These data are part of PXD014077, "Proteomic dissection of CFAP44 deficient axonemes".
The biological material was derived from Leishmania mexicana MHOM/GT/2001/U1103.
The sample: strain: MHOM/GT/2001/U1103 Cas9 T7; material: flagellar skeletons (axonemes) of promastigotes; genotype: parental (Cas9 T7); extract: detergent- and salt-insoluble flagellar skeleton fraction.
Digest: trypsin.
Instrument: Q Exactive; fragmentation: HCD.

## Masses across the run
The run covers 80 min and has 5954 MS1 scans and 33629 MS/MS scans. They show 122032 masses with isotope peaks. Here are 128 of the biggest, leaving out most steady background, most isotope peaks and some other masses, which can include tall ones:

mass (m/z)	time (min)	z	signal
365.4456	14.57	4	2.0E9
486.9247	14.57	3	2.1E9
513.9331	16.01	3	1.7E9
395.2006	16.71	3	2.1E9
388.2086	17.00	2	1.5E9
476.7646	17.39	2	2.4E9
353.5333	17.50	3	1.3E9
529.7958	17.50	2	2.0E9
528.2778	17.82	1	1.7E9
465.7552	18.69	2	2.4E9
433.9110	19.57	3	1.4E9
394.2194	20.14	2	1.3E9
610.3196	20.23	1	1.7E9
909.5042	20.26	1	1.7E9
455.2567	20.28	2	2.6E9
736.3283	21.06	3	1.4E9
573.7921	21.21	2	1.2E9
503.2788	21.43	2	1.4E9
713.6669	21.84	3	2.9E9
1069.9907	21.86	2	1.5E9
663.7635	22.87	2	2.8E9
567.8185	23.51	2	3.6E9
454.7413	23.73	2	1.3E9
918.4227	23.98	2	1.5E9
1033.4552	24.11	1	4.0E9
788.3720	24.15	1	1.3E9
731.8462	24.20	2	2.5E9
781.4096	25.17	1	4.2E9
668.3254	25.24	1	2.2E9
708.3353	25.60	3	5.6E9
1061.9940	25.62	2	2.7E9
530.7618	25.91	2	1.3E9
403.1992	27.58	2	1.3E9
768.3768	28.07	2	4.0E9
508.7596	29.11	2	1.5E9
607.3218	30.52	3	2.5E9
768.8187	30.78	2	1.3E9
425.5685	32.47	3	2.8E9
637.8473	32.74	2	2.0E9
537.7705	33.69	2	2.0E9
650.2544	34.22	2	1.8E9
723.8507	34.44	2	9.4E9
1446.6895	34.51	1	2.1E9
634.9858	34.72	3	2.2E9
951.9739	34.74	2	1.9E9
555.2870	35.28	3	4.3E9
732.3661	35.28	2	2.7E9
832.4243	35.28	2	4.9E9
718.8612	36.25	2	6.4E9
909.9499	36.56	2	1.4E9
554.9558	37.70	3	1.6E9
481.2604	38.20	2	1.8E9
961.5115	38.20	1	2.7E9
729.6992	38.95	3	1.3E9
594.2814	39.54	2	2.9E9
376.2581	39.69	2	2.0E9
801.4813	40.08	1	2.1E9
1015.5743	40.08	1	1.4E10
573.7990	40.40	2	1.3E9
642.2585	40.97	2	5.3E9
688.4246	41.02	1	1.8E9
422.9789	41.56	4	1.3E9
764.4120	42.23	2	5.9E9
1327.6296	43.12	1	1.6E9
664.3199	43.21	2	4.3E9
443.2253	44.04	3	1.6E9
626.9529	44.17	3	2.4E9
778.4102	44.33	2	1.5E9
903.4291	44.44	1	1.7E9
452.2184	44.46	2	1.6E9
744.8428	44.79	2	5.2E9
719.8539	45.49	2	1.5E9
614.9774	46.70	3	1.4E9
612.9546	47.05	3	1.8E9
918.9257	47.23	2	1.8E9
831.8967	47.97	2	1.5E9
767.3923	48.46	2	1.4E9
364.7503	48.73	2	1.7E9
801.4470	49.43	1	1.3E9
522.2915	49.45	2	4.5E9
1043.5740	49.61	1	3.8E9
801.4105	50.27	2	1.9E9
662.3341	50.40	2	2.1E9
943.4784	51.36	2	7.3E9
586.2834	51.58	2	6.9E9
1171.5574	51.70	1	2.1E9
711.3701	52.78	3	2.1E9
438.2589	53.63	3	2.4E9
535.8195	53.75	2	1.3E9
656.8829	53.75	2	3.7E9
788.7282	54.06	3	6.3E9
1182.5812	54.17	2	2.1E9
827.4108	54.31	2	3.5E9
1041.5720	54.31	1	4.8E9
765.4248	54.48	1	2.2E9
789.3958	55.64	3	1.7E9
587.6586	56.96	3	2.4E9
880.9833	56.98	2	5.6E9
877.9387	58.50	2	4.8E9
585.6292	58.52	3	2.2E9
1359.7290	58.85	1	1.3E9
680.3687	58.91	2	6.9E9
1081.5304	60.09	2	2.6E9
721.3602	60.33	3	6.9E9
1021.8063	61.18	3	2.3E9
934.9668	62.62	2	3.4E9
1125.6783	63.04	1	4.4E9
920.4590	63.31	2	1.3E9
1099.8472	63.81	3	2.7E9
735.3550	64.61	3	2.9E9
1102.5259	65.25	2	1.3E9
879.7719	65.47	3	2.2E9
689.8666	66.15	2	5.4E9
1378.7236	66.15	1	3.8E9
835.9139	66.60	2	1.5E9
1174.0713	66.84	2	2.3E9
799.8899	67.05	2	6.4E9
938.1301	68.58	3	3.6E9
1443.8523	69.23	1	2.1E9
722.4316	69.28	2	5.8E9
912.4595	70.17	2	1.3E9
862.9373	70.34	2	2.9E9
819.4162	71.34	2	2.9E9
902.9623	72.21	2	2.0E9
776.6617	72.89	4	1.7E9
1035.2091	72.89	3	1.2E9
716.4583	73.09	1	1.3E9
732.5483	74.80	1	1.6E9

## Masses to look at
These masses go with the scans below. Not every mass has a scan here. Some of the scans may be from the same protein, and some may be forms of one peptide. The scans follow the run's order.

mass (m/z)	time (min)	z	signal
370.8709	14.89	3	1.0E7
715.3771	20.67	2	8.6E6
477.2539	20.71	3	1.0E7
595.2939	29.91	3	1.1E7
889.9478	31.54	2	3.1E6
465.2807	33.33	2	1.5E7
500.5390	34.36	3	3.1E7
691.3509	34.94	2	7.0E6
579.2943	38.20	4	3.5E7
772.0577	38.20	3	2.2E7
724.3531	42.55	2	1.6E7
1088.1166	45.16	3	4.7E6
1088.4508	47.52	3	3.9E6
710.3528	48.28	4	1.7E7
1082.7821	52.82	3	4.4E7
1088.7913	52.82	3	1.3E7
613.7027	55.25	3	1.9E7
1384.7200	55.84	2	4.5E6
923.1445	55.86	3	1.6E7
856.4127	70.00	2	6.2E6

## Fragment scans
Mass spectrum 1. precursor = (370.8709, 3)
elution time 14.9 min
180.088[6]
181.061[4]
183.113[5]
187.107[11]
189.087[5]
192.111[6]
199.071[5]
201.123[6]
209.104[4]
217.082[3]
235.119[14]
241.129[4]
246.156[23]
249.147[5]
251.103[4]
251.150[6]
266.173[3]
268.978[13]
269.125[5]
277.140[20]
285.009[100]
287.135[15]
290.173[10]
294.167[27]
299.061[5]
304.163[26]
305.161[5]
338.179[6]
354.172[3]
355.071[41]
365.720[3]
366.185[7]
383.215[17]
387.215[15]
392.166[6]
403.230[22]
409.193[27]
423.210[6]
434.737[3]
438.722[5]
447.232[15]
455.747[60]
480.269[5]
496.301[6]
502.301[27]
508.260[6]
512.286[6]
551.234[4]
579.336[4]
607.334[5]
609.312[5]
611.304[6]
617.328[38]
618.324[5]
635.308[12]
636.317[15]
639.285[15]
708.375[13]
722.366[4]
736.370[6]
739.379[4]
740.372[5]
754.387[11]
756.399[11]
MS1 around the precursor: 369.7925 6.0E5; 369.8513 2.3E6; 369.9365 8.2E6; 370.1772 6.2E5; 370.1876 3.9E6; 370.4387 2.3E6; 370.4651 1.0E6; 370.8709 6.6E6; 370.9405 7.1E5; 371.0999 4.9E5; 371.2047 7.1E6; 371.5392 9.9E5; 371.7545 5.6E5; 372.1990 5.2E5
Annotation:
b2-H2O+: 183.113
b2+: 201.123
y2-NH3+: 287.135
y2+: 304.163
b5++: 305.161
b3+: 338.179
y6++: 387.215
y3+: 403.230
HRD internal: 409.193
y7-NH3++: 447.232
y7++: 455.747
y4+: 502.301
HRDV internal: 508.260
y8++: 512.286
b5+: 609.312
y5+: 617.328
b6+: 708.375
y6-NH3+: 756.399
Peptide call: SLHRDVVER - secure, 99%
Likely interfering peptide: RHESEVQDLHAR/4 at m/z 369.94, with y2+ 246.156, b2+ 294.167, y3+ 383.215, b3+ 423.210, y4+ 496.301, b5+ 639.285

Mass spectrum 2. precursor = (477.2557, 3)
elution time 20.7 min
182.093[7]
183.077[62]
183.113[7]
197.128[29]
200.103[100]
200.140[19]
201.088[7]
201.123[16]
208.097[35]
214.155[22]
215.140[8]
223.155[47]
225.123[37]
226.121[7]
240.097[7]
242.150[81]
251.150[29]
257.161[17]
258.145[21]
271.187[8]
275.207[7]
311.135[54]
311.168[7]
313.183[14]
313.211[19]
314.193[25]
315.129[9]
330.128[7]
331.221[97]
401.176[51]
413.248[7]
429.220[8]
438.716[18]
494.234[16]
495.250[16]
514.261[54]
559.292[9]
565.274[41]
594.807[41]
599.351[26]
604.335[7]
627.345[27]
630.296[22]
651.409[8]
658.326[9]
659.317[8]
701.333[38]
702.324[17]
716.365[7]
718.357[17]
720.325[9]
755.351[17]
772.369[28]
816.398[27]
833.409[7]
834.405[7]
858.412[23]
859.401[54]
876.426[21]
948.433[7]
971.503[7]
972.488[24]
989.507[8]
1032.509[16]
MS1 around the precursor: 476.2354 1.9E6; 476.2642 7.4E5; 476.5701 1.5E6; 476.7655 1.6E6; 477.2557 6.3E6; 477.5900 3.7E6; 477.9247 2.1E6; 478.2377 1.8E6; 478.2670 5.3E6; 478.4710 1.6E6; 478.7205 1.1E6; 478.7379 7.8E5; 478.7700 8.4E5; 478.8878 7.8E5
Annotation:
a2+: 214.155
b2-NH3+: 225.123
b2+: 242.150
b3+: 313.183
y2-H2O+: 313.211
y2-NH3+: 314.193
y2+: 331.221
y3-NH3+: 429.220
y8++: 438.716
y10++: 559.292
y11++: 594.807
y5-NH3+: 630.296
y6-NH3+: 701.333
y6+: 718.357
y7-NH3+: 772.369
y8-H2O+: 858.412
y8-NH3+: 859.401
y8+: 876.426
y9-H2O+: 971.503
y9-NH3+: 972.488
y9+: 989.507
Peptide call: LQAQLSAANSDRR - secure, 99%

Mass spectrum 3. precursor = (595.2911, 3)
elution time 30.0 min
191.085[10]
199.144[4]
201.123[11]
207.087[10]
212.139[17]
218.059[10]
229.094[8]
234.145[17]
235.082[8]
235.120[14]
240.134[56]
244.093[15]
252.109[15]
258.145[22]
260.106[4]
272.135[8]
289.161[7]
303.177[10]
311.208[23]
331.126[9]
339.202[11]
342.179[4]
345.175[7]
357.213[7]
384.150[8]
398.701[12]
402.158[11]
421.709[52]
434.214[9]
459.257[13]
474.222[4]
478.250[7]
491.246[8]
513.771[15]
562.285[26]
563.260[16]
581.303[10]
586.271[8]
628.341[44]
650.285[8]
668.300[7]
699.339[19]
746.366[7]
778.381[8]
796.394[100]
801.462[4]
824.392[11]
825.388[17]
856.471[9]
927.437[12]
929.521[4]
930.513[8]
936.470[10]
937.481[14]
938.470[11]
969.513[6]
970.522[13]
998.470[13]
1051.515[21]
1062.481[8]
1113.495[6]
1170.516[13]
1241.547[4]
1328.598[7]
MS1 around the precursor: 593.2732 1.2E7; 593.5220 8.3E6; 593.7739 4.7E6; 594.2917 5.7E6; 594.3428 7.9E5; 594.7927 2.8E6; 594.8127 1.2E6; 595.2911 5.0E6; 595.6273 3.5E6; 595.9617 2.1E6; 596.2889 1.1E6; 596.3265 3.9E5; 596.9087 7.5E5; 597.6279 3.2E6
Annotation:
y2+: 234.145
b3-H2O+: 240.134
AGD internal: 244.093
b3+: 258.145
SAGD internal: 331.126
b4-H2O+: 339.202
y3-H2O+: 345.175
b4+: 357.213
y7++: 398.701
PHAQ internal: 434.214
y4-NH3+: 474.222
y4+: 491.246
y5+: 562.285
PHAQE internal: 563.260
PHAQES internal: 650.285
y6+: 699.339
y7-H2O+: 778.381
y7+: 796.394
y8+: 927.437
y9+: 998.470
y10+: 1113.495
y11+: 1170.516
y12+: 1241.547
y13+: 1328.598
Peptide call: VGTVVSAGDAMPHAQESK - secure, 99%

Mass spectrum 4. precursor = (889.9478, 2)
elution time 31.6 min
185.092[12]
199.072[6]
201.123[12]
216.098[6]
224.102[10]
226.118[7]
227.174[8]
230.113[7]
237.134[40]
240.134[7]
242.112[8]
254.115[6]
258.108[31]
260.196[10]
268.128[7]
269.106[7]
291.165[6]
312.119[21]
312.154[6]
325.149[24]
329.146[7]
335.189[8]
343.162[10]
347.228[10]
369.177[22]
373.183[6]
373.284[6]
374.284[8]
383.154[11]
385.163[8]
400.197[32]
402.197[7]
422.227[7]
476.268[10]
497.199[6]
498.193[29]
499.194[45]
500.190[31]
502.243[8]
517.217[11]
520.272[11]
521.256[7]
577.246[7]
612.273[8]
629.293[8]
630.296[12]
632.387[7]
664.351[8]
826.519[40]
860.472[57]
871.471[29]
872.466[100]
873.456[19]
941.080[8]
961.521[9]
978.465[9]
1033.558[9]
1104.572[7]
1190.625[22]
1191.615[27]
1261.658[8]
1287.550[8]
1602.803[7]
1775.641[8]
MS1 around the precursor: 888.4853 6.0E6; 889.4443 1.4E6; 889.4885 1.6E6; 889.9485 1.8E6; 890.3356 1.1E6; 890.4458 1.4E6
Annotation:
b3-H2O+: 254.115
y2+: 260.196
y3+: 347.228
y4+: 476.268
b6+: 517.217
y8+: 860.472
y9+: 961.521
y12+: 1190.625
y13+: 1261.658
Peptide call: SSPSGTASAATPSTVESIK picked at isotope +1 - probable, 90%

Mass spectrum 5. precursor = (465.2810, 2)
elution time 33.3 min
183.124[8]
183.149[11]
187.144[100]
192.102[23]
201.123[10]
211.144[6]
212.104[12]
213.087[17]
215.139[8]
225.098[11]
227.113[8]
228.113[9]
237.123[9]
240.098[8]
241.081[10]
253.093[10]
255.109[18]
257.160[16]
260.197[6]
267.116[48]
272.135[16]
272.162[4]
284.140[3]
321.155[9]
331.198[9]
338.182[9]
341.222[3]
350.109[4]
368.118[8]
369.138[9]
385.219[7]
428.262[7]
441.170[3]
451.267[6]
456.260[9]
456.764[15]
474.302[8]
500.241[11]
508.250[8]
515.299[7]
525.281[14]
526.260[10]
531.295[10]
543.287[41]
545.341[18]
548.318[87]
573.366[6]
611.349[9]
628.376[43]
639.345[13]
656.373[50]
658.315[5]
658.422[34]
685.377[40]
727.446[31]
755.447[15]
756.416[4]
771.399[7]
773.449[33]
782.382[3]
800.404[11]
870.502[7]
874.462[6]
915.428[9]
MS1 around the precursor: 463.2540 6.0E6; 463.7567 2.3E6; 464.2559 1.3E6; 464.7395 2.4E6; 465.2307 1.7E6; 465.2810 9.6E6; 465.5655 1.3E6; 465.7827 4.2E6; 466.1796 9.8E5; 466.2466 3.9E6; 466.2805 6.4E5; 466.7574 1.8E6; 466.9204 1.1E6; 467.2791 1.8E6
Annotation:
b2-NH3+: 255.109
y2-NH3+: 257.160
b2+: 272.135
LAS internal: 272.162
b3+: 385.219
a4+: 428.262
b4+: 456.260
prec-NH3++: 456.764
y4+: 474.302
b5-H2O+: 525.281
b5-NH3+: 526.260
b5+: 543.287
y5+: 545.341
a6+: 628.376
b6-NH3+: 639.345
b6+: 656.373
y6+: 658.422
a7+: 727.446
b7+: 755.447
y7+: 773.449
Peptide call: RDLASLVR - secure, 99%
Likely interfering peptide: TIYTDDHPLYR/3 at m/z 465.23, with b2+ 215.139, y2+ 338.182, y3+ 451.267, y4+ 548.318, y5+ 685.377, y6+ 800.404, y7+ 915.428

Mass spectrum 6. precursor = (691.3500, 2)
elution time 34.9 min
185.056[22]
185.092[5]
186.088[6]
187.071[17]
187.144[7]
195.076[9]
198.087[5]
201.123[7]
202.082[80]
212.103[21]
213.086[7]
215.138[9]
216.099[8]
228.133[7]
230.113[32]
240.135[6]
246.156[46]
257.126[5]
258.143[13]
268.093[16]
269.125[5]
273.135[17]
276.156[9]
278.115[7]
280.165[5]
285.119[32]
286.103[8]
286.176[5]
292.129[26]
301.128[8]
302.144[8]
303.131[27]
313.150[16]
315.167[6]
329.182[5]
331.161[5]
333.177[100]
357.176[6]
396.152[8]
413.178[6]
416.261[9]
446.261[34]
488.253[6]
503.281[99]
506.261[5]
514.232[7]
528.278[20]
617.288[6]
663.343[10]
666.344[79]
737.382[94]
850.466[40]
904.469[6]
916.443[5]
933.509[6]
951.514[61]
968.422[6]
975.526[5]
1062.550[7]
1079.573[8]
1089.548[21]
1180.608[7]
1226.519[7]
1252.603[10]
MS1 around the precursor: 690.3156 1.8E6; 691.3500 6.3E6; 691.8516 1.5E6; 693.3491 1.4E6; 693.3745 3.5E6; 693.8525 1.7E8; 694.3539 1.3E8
Annotation:
b2-NH3+: 185.056
GE internal: 187.071
TI-CO internal: 187.144
NT-H2O internal: 198.087
b2+: 202.082
TQ-H2O internal: 212.103
TI internal: 215.138
NT internal: 216.099
GIG internal: 228.133
TQ internal: 230.113
y2-H2O+: 258.143
y2+: 276.156
b3-H2O+: 285.119
b3-NH3+: 286.103
TIA internal: 286.176
AYG internal: 292.129
b3+: 303.131
TQT-H2O internal: 313.150
y3-H2O+: 315.167
TQT internal: 331.161
y3+: 333.177
GIGE internal: 357.176
b4-H2O+: 413.178
y4+: 446.261
y5+: 503.281
y6+: 666.344
y7+: 737.382
y8+: 850.466
y9-H2O+: 933.509
y9+: 951.514
y10-NH3+: 1062.550
y10+: 1079.573
Peptide call: SNTQTIAYGIGEK - secure, 99%

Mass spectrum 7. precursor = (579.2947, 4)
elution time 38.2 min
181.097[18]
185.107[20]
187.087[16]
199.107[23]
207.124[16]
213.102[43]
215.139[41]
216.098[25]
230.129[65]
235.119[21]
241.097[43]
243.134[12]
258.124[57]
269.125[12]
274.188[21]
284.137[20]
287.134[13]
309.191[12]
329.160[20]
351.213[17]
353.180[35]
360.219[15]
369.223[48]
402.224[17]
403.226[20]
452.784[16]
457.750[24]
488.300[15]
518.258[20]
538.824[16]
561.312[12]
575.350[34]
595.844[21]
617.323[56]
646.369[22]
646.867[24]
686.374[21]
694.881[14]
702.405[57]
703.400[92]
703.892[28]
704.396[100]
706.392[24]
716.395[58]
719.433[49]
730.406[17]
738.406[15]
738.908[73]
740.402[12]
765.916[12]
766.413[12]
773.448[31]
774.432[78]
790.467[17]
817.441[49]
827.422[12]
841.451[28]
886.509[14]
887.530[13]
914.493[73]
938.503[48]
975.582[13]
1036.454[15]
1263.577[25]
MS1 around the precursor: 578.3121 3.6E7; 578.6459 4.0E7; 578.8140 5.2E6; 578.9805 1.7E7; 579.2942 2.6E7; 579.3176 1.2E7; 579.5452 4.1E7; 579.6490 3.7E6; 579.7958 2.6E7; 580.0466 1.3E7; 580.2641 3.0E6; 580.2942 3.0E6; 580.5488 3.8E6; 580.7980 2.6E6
Annotation:
y2+: 274.188
y5+: 575.350
y6+: 704.396
y7+: 841.451
y8+: 938.503
Peptide call: LC[Carbamidomethyl]ERPQTYTLNPHETISVR - probable, 90%
Likely interfering peptide: WAANTNTALAPPRPPR/3 at m/z 578.31, with b2+ 258.124, b3+ 329.160, y3+ 369.223, y6+ 719.433, y7+ 790.467

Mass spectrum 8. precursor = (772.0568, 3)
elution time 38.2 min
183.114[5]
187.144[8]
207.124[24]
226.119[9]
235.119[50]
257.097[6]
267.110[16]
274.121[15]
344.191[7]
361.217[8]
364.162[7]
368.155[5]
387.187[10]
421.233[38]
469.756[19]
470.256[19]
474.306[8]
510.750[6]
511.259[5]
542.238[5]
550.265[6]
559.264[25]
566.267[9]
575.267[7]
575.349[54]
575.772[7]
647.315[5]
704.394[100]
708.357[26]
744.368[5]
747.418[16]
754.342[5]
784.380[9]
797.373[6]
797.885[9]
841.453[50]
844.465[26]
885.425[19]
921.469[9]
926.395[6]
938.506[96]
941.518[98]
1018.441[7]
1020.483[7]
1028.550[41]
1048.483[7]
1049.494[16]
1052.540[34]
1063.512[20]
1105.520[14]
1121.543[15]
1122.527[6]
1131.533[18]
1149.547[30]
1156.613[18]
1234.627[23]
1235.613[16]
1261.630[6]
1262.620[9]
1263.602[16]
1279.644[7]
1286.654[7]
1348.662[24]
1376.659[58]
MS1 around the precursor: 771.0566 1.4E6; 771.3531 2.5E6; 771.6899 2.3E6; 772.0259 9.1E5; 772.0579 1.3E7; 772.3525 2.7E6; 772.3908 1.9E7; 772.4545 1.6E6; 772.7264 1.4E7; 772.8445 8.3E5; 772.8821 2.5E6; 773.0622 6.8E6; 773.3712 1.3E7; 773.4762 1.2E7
The same neutral mass as scan 7, in a different charge state and at about the same time. The peaks in common include that scan's y5+, y6+, y7+ and y8+.
Annotation:
PH-CO internal: 207.124
PQ internal: 226.119
PH internal: 235.119
HE internal: 267.110
b2+: 274.121
y3-NH3+: 344.191
y3+: 361.217
PHE internal: 364.162
HET internal: 368.155
y7++: 421.233
y8++: 469.756
y8++ iso1: 470.256
y4+: 474.306
ERPQ internal: 511.259
b4-NH3+: 542.238
b4+: 559.264
b9-H2O++: 566.267
b9++: 575.267
y5+: 575.349
b9++ iso1: 575.772
y6+: 704.394
b6+: 784.380
b13-NH3++: 797.373
y7+: 841.453
b7+: 885.425
y8-NH3+: 921.469
y8+: 938.506
b8+: 1048.483
y9+: 1052.540
a9+: 1121.543
b9-H2O+: 1131.533
b9+: 1149.547
a10+: 1234.627
b10+: 1262.620
a11+: 1348.662
b11+: 1376.659
Peptide call: LC[Carbamidomethyl]ERPQTYTLNPHETISVR - secure, 99%

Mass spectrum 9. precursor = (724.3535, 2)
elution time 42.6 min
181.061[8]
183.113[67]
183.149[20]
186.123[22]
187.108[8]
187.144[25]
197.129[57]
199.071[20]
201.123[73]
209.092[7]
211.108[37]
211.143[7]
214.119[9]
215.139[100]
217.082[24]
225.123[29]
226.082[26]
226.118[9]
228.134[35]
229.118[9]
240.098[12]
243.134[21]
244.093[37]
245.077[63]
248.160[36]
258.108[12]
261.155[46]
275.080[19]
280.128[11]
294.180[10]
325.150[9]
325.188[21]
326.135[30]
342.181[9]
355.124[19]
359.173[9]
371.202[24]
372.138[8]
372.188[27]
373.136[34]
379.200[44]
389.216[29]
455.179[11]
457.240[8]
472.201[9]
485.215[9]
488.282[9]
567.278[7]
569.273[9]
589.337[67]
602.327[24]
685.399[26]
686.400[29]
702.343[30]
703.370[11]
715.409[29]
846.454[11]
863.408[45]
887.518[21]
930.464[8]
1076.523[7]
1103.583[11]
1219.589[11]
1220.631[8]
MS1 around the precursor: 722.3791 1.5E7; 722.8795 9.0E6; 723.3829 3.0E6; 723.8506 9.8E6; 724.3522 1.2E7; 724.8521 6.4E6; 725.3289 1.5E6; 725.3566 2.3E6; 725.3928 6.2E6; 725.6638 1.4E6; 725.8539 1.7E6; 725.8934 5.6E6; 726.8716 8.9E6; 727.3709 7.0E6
Annotation:
a2+: 215.139
b2-H2O+: 225.123
b2+: 243.134
y2+: 248.160
NPI internal: 325.188
PIM internal: 342.181
y3+: 379.200
C[Carbamidomethyl]NPI internal: 485.215
b5-H2O+: 567.278
y5+: 589.337
y7+: 863.408
y9+: 1076.523
Peptide call: ELENVC[Carbamidomethyl]NPIMTK - probable, 95%

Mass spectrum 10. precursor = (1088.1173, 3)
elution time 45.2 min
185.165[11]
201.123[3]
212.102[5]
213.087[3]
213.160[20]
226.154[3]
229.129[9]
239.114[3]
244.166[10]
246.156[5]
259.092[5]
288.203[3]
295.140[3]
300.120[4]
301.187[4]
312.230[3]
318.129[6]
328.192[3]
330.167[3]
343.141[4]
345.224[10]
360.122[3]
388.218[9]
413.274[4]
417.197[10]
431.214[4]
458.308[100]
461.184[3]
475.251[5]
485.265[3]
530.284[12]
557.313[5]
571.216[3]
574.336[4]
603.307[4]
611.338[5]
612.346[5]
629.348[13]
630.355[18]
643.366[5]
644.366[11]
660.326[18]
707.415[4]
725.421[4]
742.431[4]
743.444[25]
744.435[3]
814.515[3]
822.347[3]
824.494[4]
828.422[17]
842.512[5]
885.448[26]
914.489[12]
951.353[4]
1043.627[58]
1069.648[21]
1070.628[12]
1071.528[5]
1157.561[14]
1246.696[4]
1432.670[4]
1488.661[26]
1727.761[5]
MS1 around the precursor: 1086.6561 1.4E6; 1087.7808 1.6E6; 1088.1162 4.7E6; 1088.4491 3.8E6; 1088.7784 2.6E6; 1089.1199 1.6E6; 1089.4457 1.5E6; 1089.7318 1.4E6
Annotation:
y2-H2O+: 226.154
y2+: 244.166
y3+: 301.187
y4+: 388.218
y5+: 475.251
y7+: 603.307
y8+: 660.326
y10+: 828.422
y11+: 885.448
y15+: 1157.561
y18+: 1432.670
Peptide call: MYQSM[Oxidation]GGGAGGMPGGMPDMSGMSGGAGPAGGASSGPK picked at isotope +1 - outside chance, 25% or MYQSMGGGAGGMPGGM[Oxidation]PDMSGMSGGAGPAGGASSGPK picked at isotope +1 - outside chance, 20% or MYQSMGGGAGGM[Oxidation]PGGMPDMSGMSGGAGPAGGASSGPK picked at isotope +1 - outside chance, 20% or MYQSMGGGAGGMPGGMPDM[Oxidation]SGMSGGAGPAGGASSGPK picked at isotope +1 - outside chance, 15% or other - outside chance, 20%
Localization is not certain.

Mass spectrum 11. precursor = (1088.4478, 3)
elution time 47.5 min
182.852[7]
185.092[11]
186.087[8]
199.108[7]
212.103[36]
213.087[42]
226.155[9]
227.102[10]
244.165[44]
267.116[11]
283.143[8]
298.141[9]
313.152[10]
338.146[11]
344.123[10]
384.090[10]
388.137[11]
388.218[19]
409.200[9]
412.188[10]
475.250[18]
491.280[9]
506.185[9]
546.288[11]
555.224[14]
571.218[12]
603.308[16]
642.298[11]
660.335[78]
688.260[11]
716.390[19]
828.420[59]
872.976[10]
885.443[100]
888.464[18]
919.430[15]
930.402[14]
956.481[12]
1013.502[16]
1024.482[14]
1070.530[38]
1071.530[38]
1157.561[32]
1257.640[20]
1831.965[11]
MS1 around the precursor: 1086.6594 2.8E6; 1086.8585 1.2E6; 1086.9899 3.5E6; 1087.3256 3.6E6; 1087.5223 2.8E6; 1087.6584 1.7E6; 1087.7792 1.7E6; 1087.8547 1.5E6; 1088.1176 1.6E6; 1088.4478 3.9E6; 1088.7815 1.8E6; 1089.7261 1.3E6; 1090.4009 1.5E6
Annotation:
PD-CO internal: 185.092
GGA internal: 186.087
PGG internal: 212.103
PD internal: 213.087
y2-H2O+: 226.155
y2+: 244.165
a2+: 267.116
y4+: 388.218
y5+: 475.250
y6+: 546.288
PGGMPD internal: 555.224
y7+: 603.308
y8+: 660.335
y10+: 828.420
y11+: 885.443
y12+: 956.481
y13+: 1013.502
y14+: 1070.530
y14+ iso1: 1071.530
y15+: 1157.561
Peptide call: MYQSMGGGAGGMPGGMPDM[Oxidation]SGMSGGAGPAGGASSGPK picked at isotope +2 - outside chance, 20% or MYQSM[Oxidation]GGGAGGMPGGMPDMSGMSGGAGPAGGASSGPK picked at isotope +2 - outside chance, 20% or MYQSMGGGAGGMPGGM[Oxidation]PDMSGMSGGAGPAGGASSGPK picked at isotope +2 - outside chance, 15% or MYQSMGGGAGGM[Oxidation]PGGMPDMSGMSGGAGPAGGASSGPK picked at isotope +2 - outside chance, 15% or other - outside chance, 30%
Localization is not certain.

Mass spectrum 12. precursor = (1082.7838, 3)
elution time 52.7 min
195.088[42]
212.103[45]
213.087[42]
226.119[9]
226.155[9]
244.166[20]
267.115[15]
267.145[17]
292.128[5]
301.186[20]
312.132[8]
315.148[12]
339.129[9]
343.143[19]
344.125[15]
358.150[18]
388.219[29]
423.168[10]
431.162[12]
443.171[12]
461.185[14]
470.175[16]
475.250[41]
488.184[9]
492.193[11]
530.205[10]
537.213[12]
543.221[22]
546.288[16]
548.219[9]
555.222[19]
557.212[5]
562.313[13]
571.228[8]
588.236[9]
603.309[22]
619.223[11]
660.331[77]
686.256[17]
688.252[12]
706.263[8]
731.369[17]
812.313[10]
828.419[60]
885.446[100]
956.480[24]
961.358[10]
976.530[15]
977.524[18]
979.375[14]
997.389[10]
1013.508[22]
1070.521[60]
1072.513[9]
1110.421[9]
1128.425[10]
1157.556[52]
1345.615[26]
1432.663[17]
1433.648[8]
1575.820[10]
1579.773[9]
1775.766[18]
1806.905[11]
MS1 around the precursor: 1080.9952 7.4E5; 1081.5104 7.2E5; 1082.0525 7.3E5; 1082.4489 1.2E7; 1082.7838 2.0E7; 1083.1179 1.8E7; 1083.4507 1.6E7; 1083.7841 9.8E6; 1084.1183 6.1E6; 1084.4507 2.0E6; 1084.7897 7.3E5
Annotation:
PGG internal: 212.103
PD internal: 213.087
AGP internal: 226.119
y2-H2O+: 226.155
y2+: 244.166
a2+: 267.115
YQ internal: 292.128
y3+: 301.186
GGMP internal: 343.143
MPD internal: 344.125
y4+: 388.219
b3+: 423.168
PDMS internal: 431.162
y5+: 475.250
PDMSG internal: 488.184
b4-H2O+: 492.193
y6+: 546.288
PGGMPD internal: 555.222
y7+: 603.309
PDMSGM internal: 619.223
y8+: 660.331
y9+: 731.369
b8+: 812.313
y10+: 828.419
y11+: 885.446
y12+: 956.480
b11-H2O+: 979.375
b11+: 997.389
y13+: 1013.508
y14+: 1070.521
b12-H2O+: 1110.421
b12+: 1128.425
y15+: 1157.556
y17+: 1345.615
y21+: 1775.766
Peptide call: MYQSMGGGAGGMPGGMPDMSGMSGGAGPAGGASSGPK picked at isotope +1 - secure, 99%

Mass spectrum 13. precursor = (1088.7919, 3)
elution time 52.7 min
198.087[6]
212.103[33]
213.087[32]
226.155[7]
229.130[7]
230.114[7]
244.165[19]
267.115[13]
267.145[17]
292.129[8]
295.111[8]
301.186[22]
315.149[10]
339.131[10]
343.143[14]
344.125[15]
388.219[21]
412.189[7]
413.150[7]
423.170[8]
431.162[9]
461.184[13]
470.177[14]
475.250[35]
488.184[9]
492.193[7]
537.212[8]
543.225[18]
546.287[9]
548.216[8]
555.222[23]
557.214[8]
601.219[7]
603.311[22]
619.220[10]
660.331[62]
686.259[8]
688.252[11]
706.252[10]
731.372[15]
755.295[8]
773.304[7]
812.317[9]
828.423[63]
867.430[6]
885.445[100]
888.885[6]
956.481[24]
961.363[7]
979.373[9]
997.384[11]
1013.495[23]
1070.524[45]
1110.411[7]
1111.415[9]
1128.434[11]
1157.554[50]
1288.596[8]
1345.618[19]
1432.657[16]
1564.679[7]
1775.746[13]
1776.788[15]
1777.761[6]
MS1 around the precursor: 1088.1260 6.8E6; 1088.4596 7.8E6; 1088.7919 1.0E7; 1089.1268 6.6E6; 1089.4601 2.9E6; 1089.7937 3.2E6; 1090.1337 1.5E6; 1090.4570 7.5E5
Annotation:
PGG internal: 212.103
PD internal: 213.087
y2-H2O+: 226.155
y2+: 244.165
a2+: 267.115
YQ internal: 292.129
b2+: 295.111
y3+: 301.186
GGMP internal: 343.143
PDM internal: 344.125
y4+: 388.219
b3+: 423.170
PDMS internal: 431.162
y5+: 475.250
PDMSG internal: 488.184
b4-H2O+: 492.193
y6+: 546.287
y7+: 603.311
PDMSGM internal: 619.220
y8+: 660.331
y9+: 731.372
b7+: 755.295
b8+: 812.317
y10+: 828.423
y11-H2O+: 867.430
y11+: 885.445
y12+: 956.481
b11-H2O+: 979.373
b11+: 997.384
y13+: 1013.495
y14+: 1070.524
b12-H2O+: 1110.411
b12-NH3+: 1111.415
b12+: 1128.434
y15+: 1157.554
y16+: 1288.596
y17+: 1345.618
y18+: 1432.657
y21+: 1775.746
Peptide call: MYQSMGGGAGGMPGGM[Oxidation]PDMSGMSGGAGPAGGASSGPK picked at isotope +3 - favoured, 70% or MYQSMGGGAGGMPGGMPDM[Oxidation]SGMSGGAGPAGGASSGPK picked at isotope +3 - outside chance, 15%
Localization is not certain.

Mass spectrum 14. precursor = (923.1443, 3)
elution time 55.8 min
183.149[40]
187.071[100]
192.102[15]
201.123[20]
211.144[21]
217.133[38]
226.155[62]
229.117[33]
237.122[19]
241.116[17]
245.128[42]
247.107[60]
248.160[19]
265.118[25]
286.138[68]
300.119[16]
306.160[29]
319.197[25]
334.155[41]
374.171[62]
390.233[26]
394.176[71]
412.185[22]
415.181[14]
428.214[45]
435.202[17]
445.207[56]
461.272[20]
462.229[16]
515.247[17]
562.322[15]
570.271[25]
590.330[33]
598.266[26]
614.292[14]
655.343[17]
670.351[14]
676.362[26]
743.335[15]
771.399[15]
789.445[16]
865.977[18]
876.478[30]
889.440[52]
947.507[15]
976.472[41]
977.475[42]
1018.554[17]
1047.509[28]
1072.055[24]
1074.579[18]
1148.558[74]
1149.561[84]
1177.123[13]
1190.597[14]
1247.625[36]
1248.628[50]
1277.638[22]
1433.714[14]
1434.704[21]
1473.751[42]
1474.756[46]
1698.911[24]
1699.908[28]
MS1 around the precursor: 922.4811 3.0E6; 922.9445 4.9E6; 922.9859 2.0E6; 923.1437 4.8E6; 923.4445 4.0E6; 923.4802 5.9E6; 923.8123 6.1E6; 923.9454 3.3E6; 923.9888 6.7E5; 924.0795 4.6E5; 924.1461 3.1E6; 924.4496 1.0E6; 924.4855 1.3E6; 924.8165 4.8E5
Annotation:
b2+: 187.071
y2+: 248.160
b3+: 286.138
y3+: 319.197
PFE internal: 374.171
y4+: 390.233
b4+: 415.181
PFEA internal: 445.207
y5+: 461.272
y6+: 562.322
PLPFEA internal: 655.343
PFEAPK internal: 670.351
y7+: 676.362
y8+: 789.445
y9+: 876.478
y10+: 947.507
y11+: 1018.554
y22++: 1072.055
b11-H2O+: 1148.558
b11-H2O+ iso1: 1149.561
y24++: 1177.123
y13+: 1190.597
y14+: 1277.638
y16+: 1473.751
y16+ iso1: 1474.756
y18+: 1698.911
y18+ iso1: 1699.908
Peptide call: DAVEPLPFEAPKPVSGDAASLNTAAATK - secure, 99%
Likely interfering peptide: YTFWVTASPSDKWEK/2 at m/z 922.95, with b2+ 265.118, b3+ 412.185, y4+ 590.330, b4+ 598.266, y7+ 889.440, y8+ 976.472, y9+ 1047.509, y11+ 1247.625, y12+ 1433.714

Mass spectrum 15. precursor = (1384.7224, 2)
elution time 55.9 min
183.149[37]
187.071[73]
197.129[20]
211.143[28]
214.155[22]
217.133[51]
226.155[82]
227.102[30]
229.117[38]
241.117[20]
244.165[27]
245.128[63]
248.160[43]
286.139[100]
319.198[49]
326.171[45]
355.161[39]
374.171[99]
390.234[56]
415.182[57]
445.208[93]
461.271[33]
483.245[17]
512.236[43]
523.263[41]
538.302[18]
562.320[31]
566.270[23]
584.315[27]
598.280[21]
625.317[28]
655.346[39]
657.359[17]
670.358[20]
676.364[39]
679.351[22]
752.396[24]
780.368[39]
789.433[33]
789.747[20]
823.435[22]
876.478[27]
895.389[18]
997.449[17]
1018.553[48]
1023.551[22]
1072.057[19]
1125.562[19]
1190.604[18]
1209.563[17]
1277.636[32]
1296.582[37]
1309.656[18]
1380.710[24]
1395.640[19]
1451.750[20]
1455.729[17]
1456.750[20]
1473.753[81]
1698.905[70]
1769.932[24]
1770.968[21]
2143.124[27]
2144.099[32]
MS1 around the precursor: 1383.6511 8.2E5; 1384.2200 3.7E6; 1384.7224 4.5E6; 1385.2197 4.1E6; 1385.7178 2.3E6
Annotation:
PL-CO internal: 183.149
b2+: 187.071
PV internal: 197.129
PL internal: 211.143
PF-CO internal: 217.133
PK internal: 226.155
EP internal: 227.102
VE internal: 229.117
PF internal: 245.128
y2+: 248.160
b3+: 286.139
y3+: 319.198
VEP internal: 326.171
PFE internal: 374.171
y4+: 390.234
b4+: 415.182
PFEA internal: 445.208
y5+: 461.271
b5+: 512.236
y6+: 562.320
b6+: 625.317
PLPFEA internal: 655.346
PFEAPK internal: 670.358
y7+: 676.364
y9+: 876.478
y11+: 1018.553
y22++: 1072.057
y13+: 1190.604
y14+: 1277.636
y16+: 1473.753
y18+: 1698.905
y19+: 1769.932
Peptide call: DAVEPLPFEAPKPVSGDAASLNTAAATK picked at isotope +1 - secure, 99%

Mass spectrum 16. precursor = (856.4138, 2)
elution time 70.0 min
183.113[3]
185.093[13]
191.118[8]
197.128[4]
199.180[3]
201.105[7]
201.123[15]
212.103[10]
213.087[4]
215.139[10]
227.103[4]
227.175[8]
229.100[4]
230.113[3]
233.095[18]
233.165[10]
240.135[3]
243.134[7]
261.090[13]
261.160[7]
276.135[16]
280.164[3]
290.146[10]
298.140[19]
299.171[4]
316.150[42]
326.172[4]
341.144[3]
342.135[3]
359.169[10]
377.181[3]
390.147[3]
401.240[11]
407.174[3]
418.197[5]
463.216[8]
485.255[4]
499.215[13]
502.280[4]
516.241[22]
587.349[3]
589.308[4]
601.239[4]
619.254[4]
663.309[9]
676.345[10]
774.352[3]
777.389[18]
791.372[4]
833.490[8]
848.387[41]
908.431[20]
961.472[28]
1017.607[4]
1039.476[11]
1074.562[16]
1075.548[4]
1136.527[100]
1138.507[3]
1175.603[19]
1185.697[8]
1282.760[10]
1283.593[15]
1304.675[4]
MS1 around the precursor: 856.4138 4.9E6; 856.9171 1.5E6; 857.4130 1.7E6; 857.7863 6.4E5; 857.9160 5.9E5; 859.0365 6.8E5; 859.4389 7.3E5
Annotation:
b2-H2O+: 183.113
b2+: 201.123
b3-H2O+: 298.140
b3+: 316.150
SDIF internal: 463.216
y4-NH3+: 485.255
y4+: 502.280
y5+: 589.308
y6+: 676.345
y7+: 777.389
y8+: 908.431
y9+: 1039.476
y10+: 1136.527
y11+: 1283.593
Peptide call: LSDIFPMMTSSPVMR - secure, 99%

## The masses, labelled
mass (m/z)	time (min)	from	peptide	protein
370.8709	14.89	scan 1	SLHRDVVER	Uncharacterized protein (E9ASQ8)
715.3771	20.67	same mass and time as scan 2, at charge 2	LQAQLSAANSDRR	Uncharacterized protein (E9ASQ8)
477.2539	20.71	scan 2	LQAQLSAANSDRR	Uncharacterized protein (E9ASQ8)
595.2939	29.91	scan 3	VGTVVSAGDAMPHAQESK	Uncharacterized protein (E9ASQ8)
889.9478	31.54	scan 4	SSPSGTASAATPSTVESIK picked at isotope +1	Uncharacterized protein (E9ASQ8)
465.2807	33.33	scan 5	RDLASLVR	Coatomer subunit beta (E9AUS4)
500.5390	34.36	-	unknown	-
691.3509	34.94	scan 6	SNTQTIAYGIGEK	Coatomer subunit beta (E9AUS4)
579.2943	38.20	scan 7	LC[Carbamidomethyl]ERPQTYTLNPHETISVR	Coatomer subunit beta (E9AUS4)
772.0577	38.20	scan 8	LC[Carbamidomethyl]ERPQTYTLNPHETISVR	Coatomer subunit beta (E9AUS4)
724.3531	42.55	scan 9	ELENVC[Carbamidomethyl]NPIMTK	Heat shock 70 kDa protein (E9B099)
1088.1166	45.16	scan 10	MYQSM[Oxidation]GGGAGGMPGGMPDMSGMSGGAGPAGGASSGPK picked at isotope +1 (only a guess)	Heat shock 70 kDa protein (E9B099), if the peptide is right
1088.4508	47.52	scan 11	MYQSMGGGAGGMPGGMPDM[Oxidation]SGMSGGAGPAGGASSGPK picked at isotope +2 (only a guess)	Heat shock 70 kDa protein (E9B099), if the peptide is right
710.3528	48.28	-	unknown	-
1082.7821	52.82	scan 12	MYQSMGGGAGGMPGGMPDMSGMSGGAGPAGGASSGPK picked at isotope +1	Heat shock 70 kDa protein (E9B099)
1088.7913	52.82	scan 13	MYQSMGGGAGGMPGGM[Oxidation]PDMSGMSGGAGPAGGASSGPK picked at isotope +3 (site uncertain)	Heat shock 70 kDa protein (E9B099)
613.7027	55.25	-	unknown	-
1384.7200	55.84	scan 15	DAVEPLPFEAPKPVSGDAASLNTAAATK picked at isotope +1	Coatomer subunit beta (E9AUS4)
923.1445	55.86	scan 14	DAVEPLPFEAPKPVSGDAASLNTAAATK	Coatomer subunit beta (E9AUS4)
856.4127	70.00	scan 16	LSDIFPMMTSSPVMR	Coatomer subunit beta (E9AUS4)

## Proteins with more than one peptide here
- Scans 1, 2, 3 and 4: 4 peptides of Uncharacterized protein (LMXM_36_1390, E9ASQ8). These scans cover residues 589-607, 627-644, 837-845 and 859-871 of its 1120 residues.
- Scans 5, 6, 7, 8, 14, 15 and 16: 5 peptides of Coatomer subunit beta (LMXM_20_1350, E9AUS4). These scans cover residues 450-464, 489-516, 803-821, 893-900 and 977-989 of its 999 residues.
- Scans 9, 12 and 13: 2 peptides of Heat shock 70 kDa protein (LMXM_28_2770, E9B099). These scans cover residues 601-649 of its 654 residues. Scans 10 and 11 may belong here too.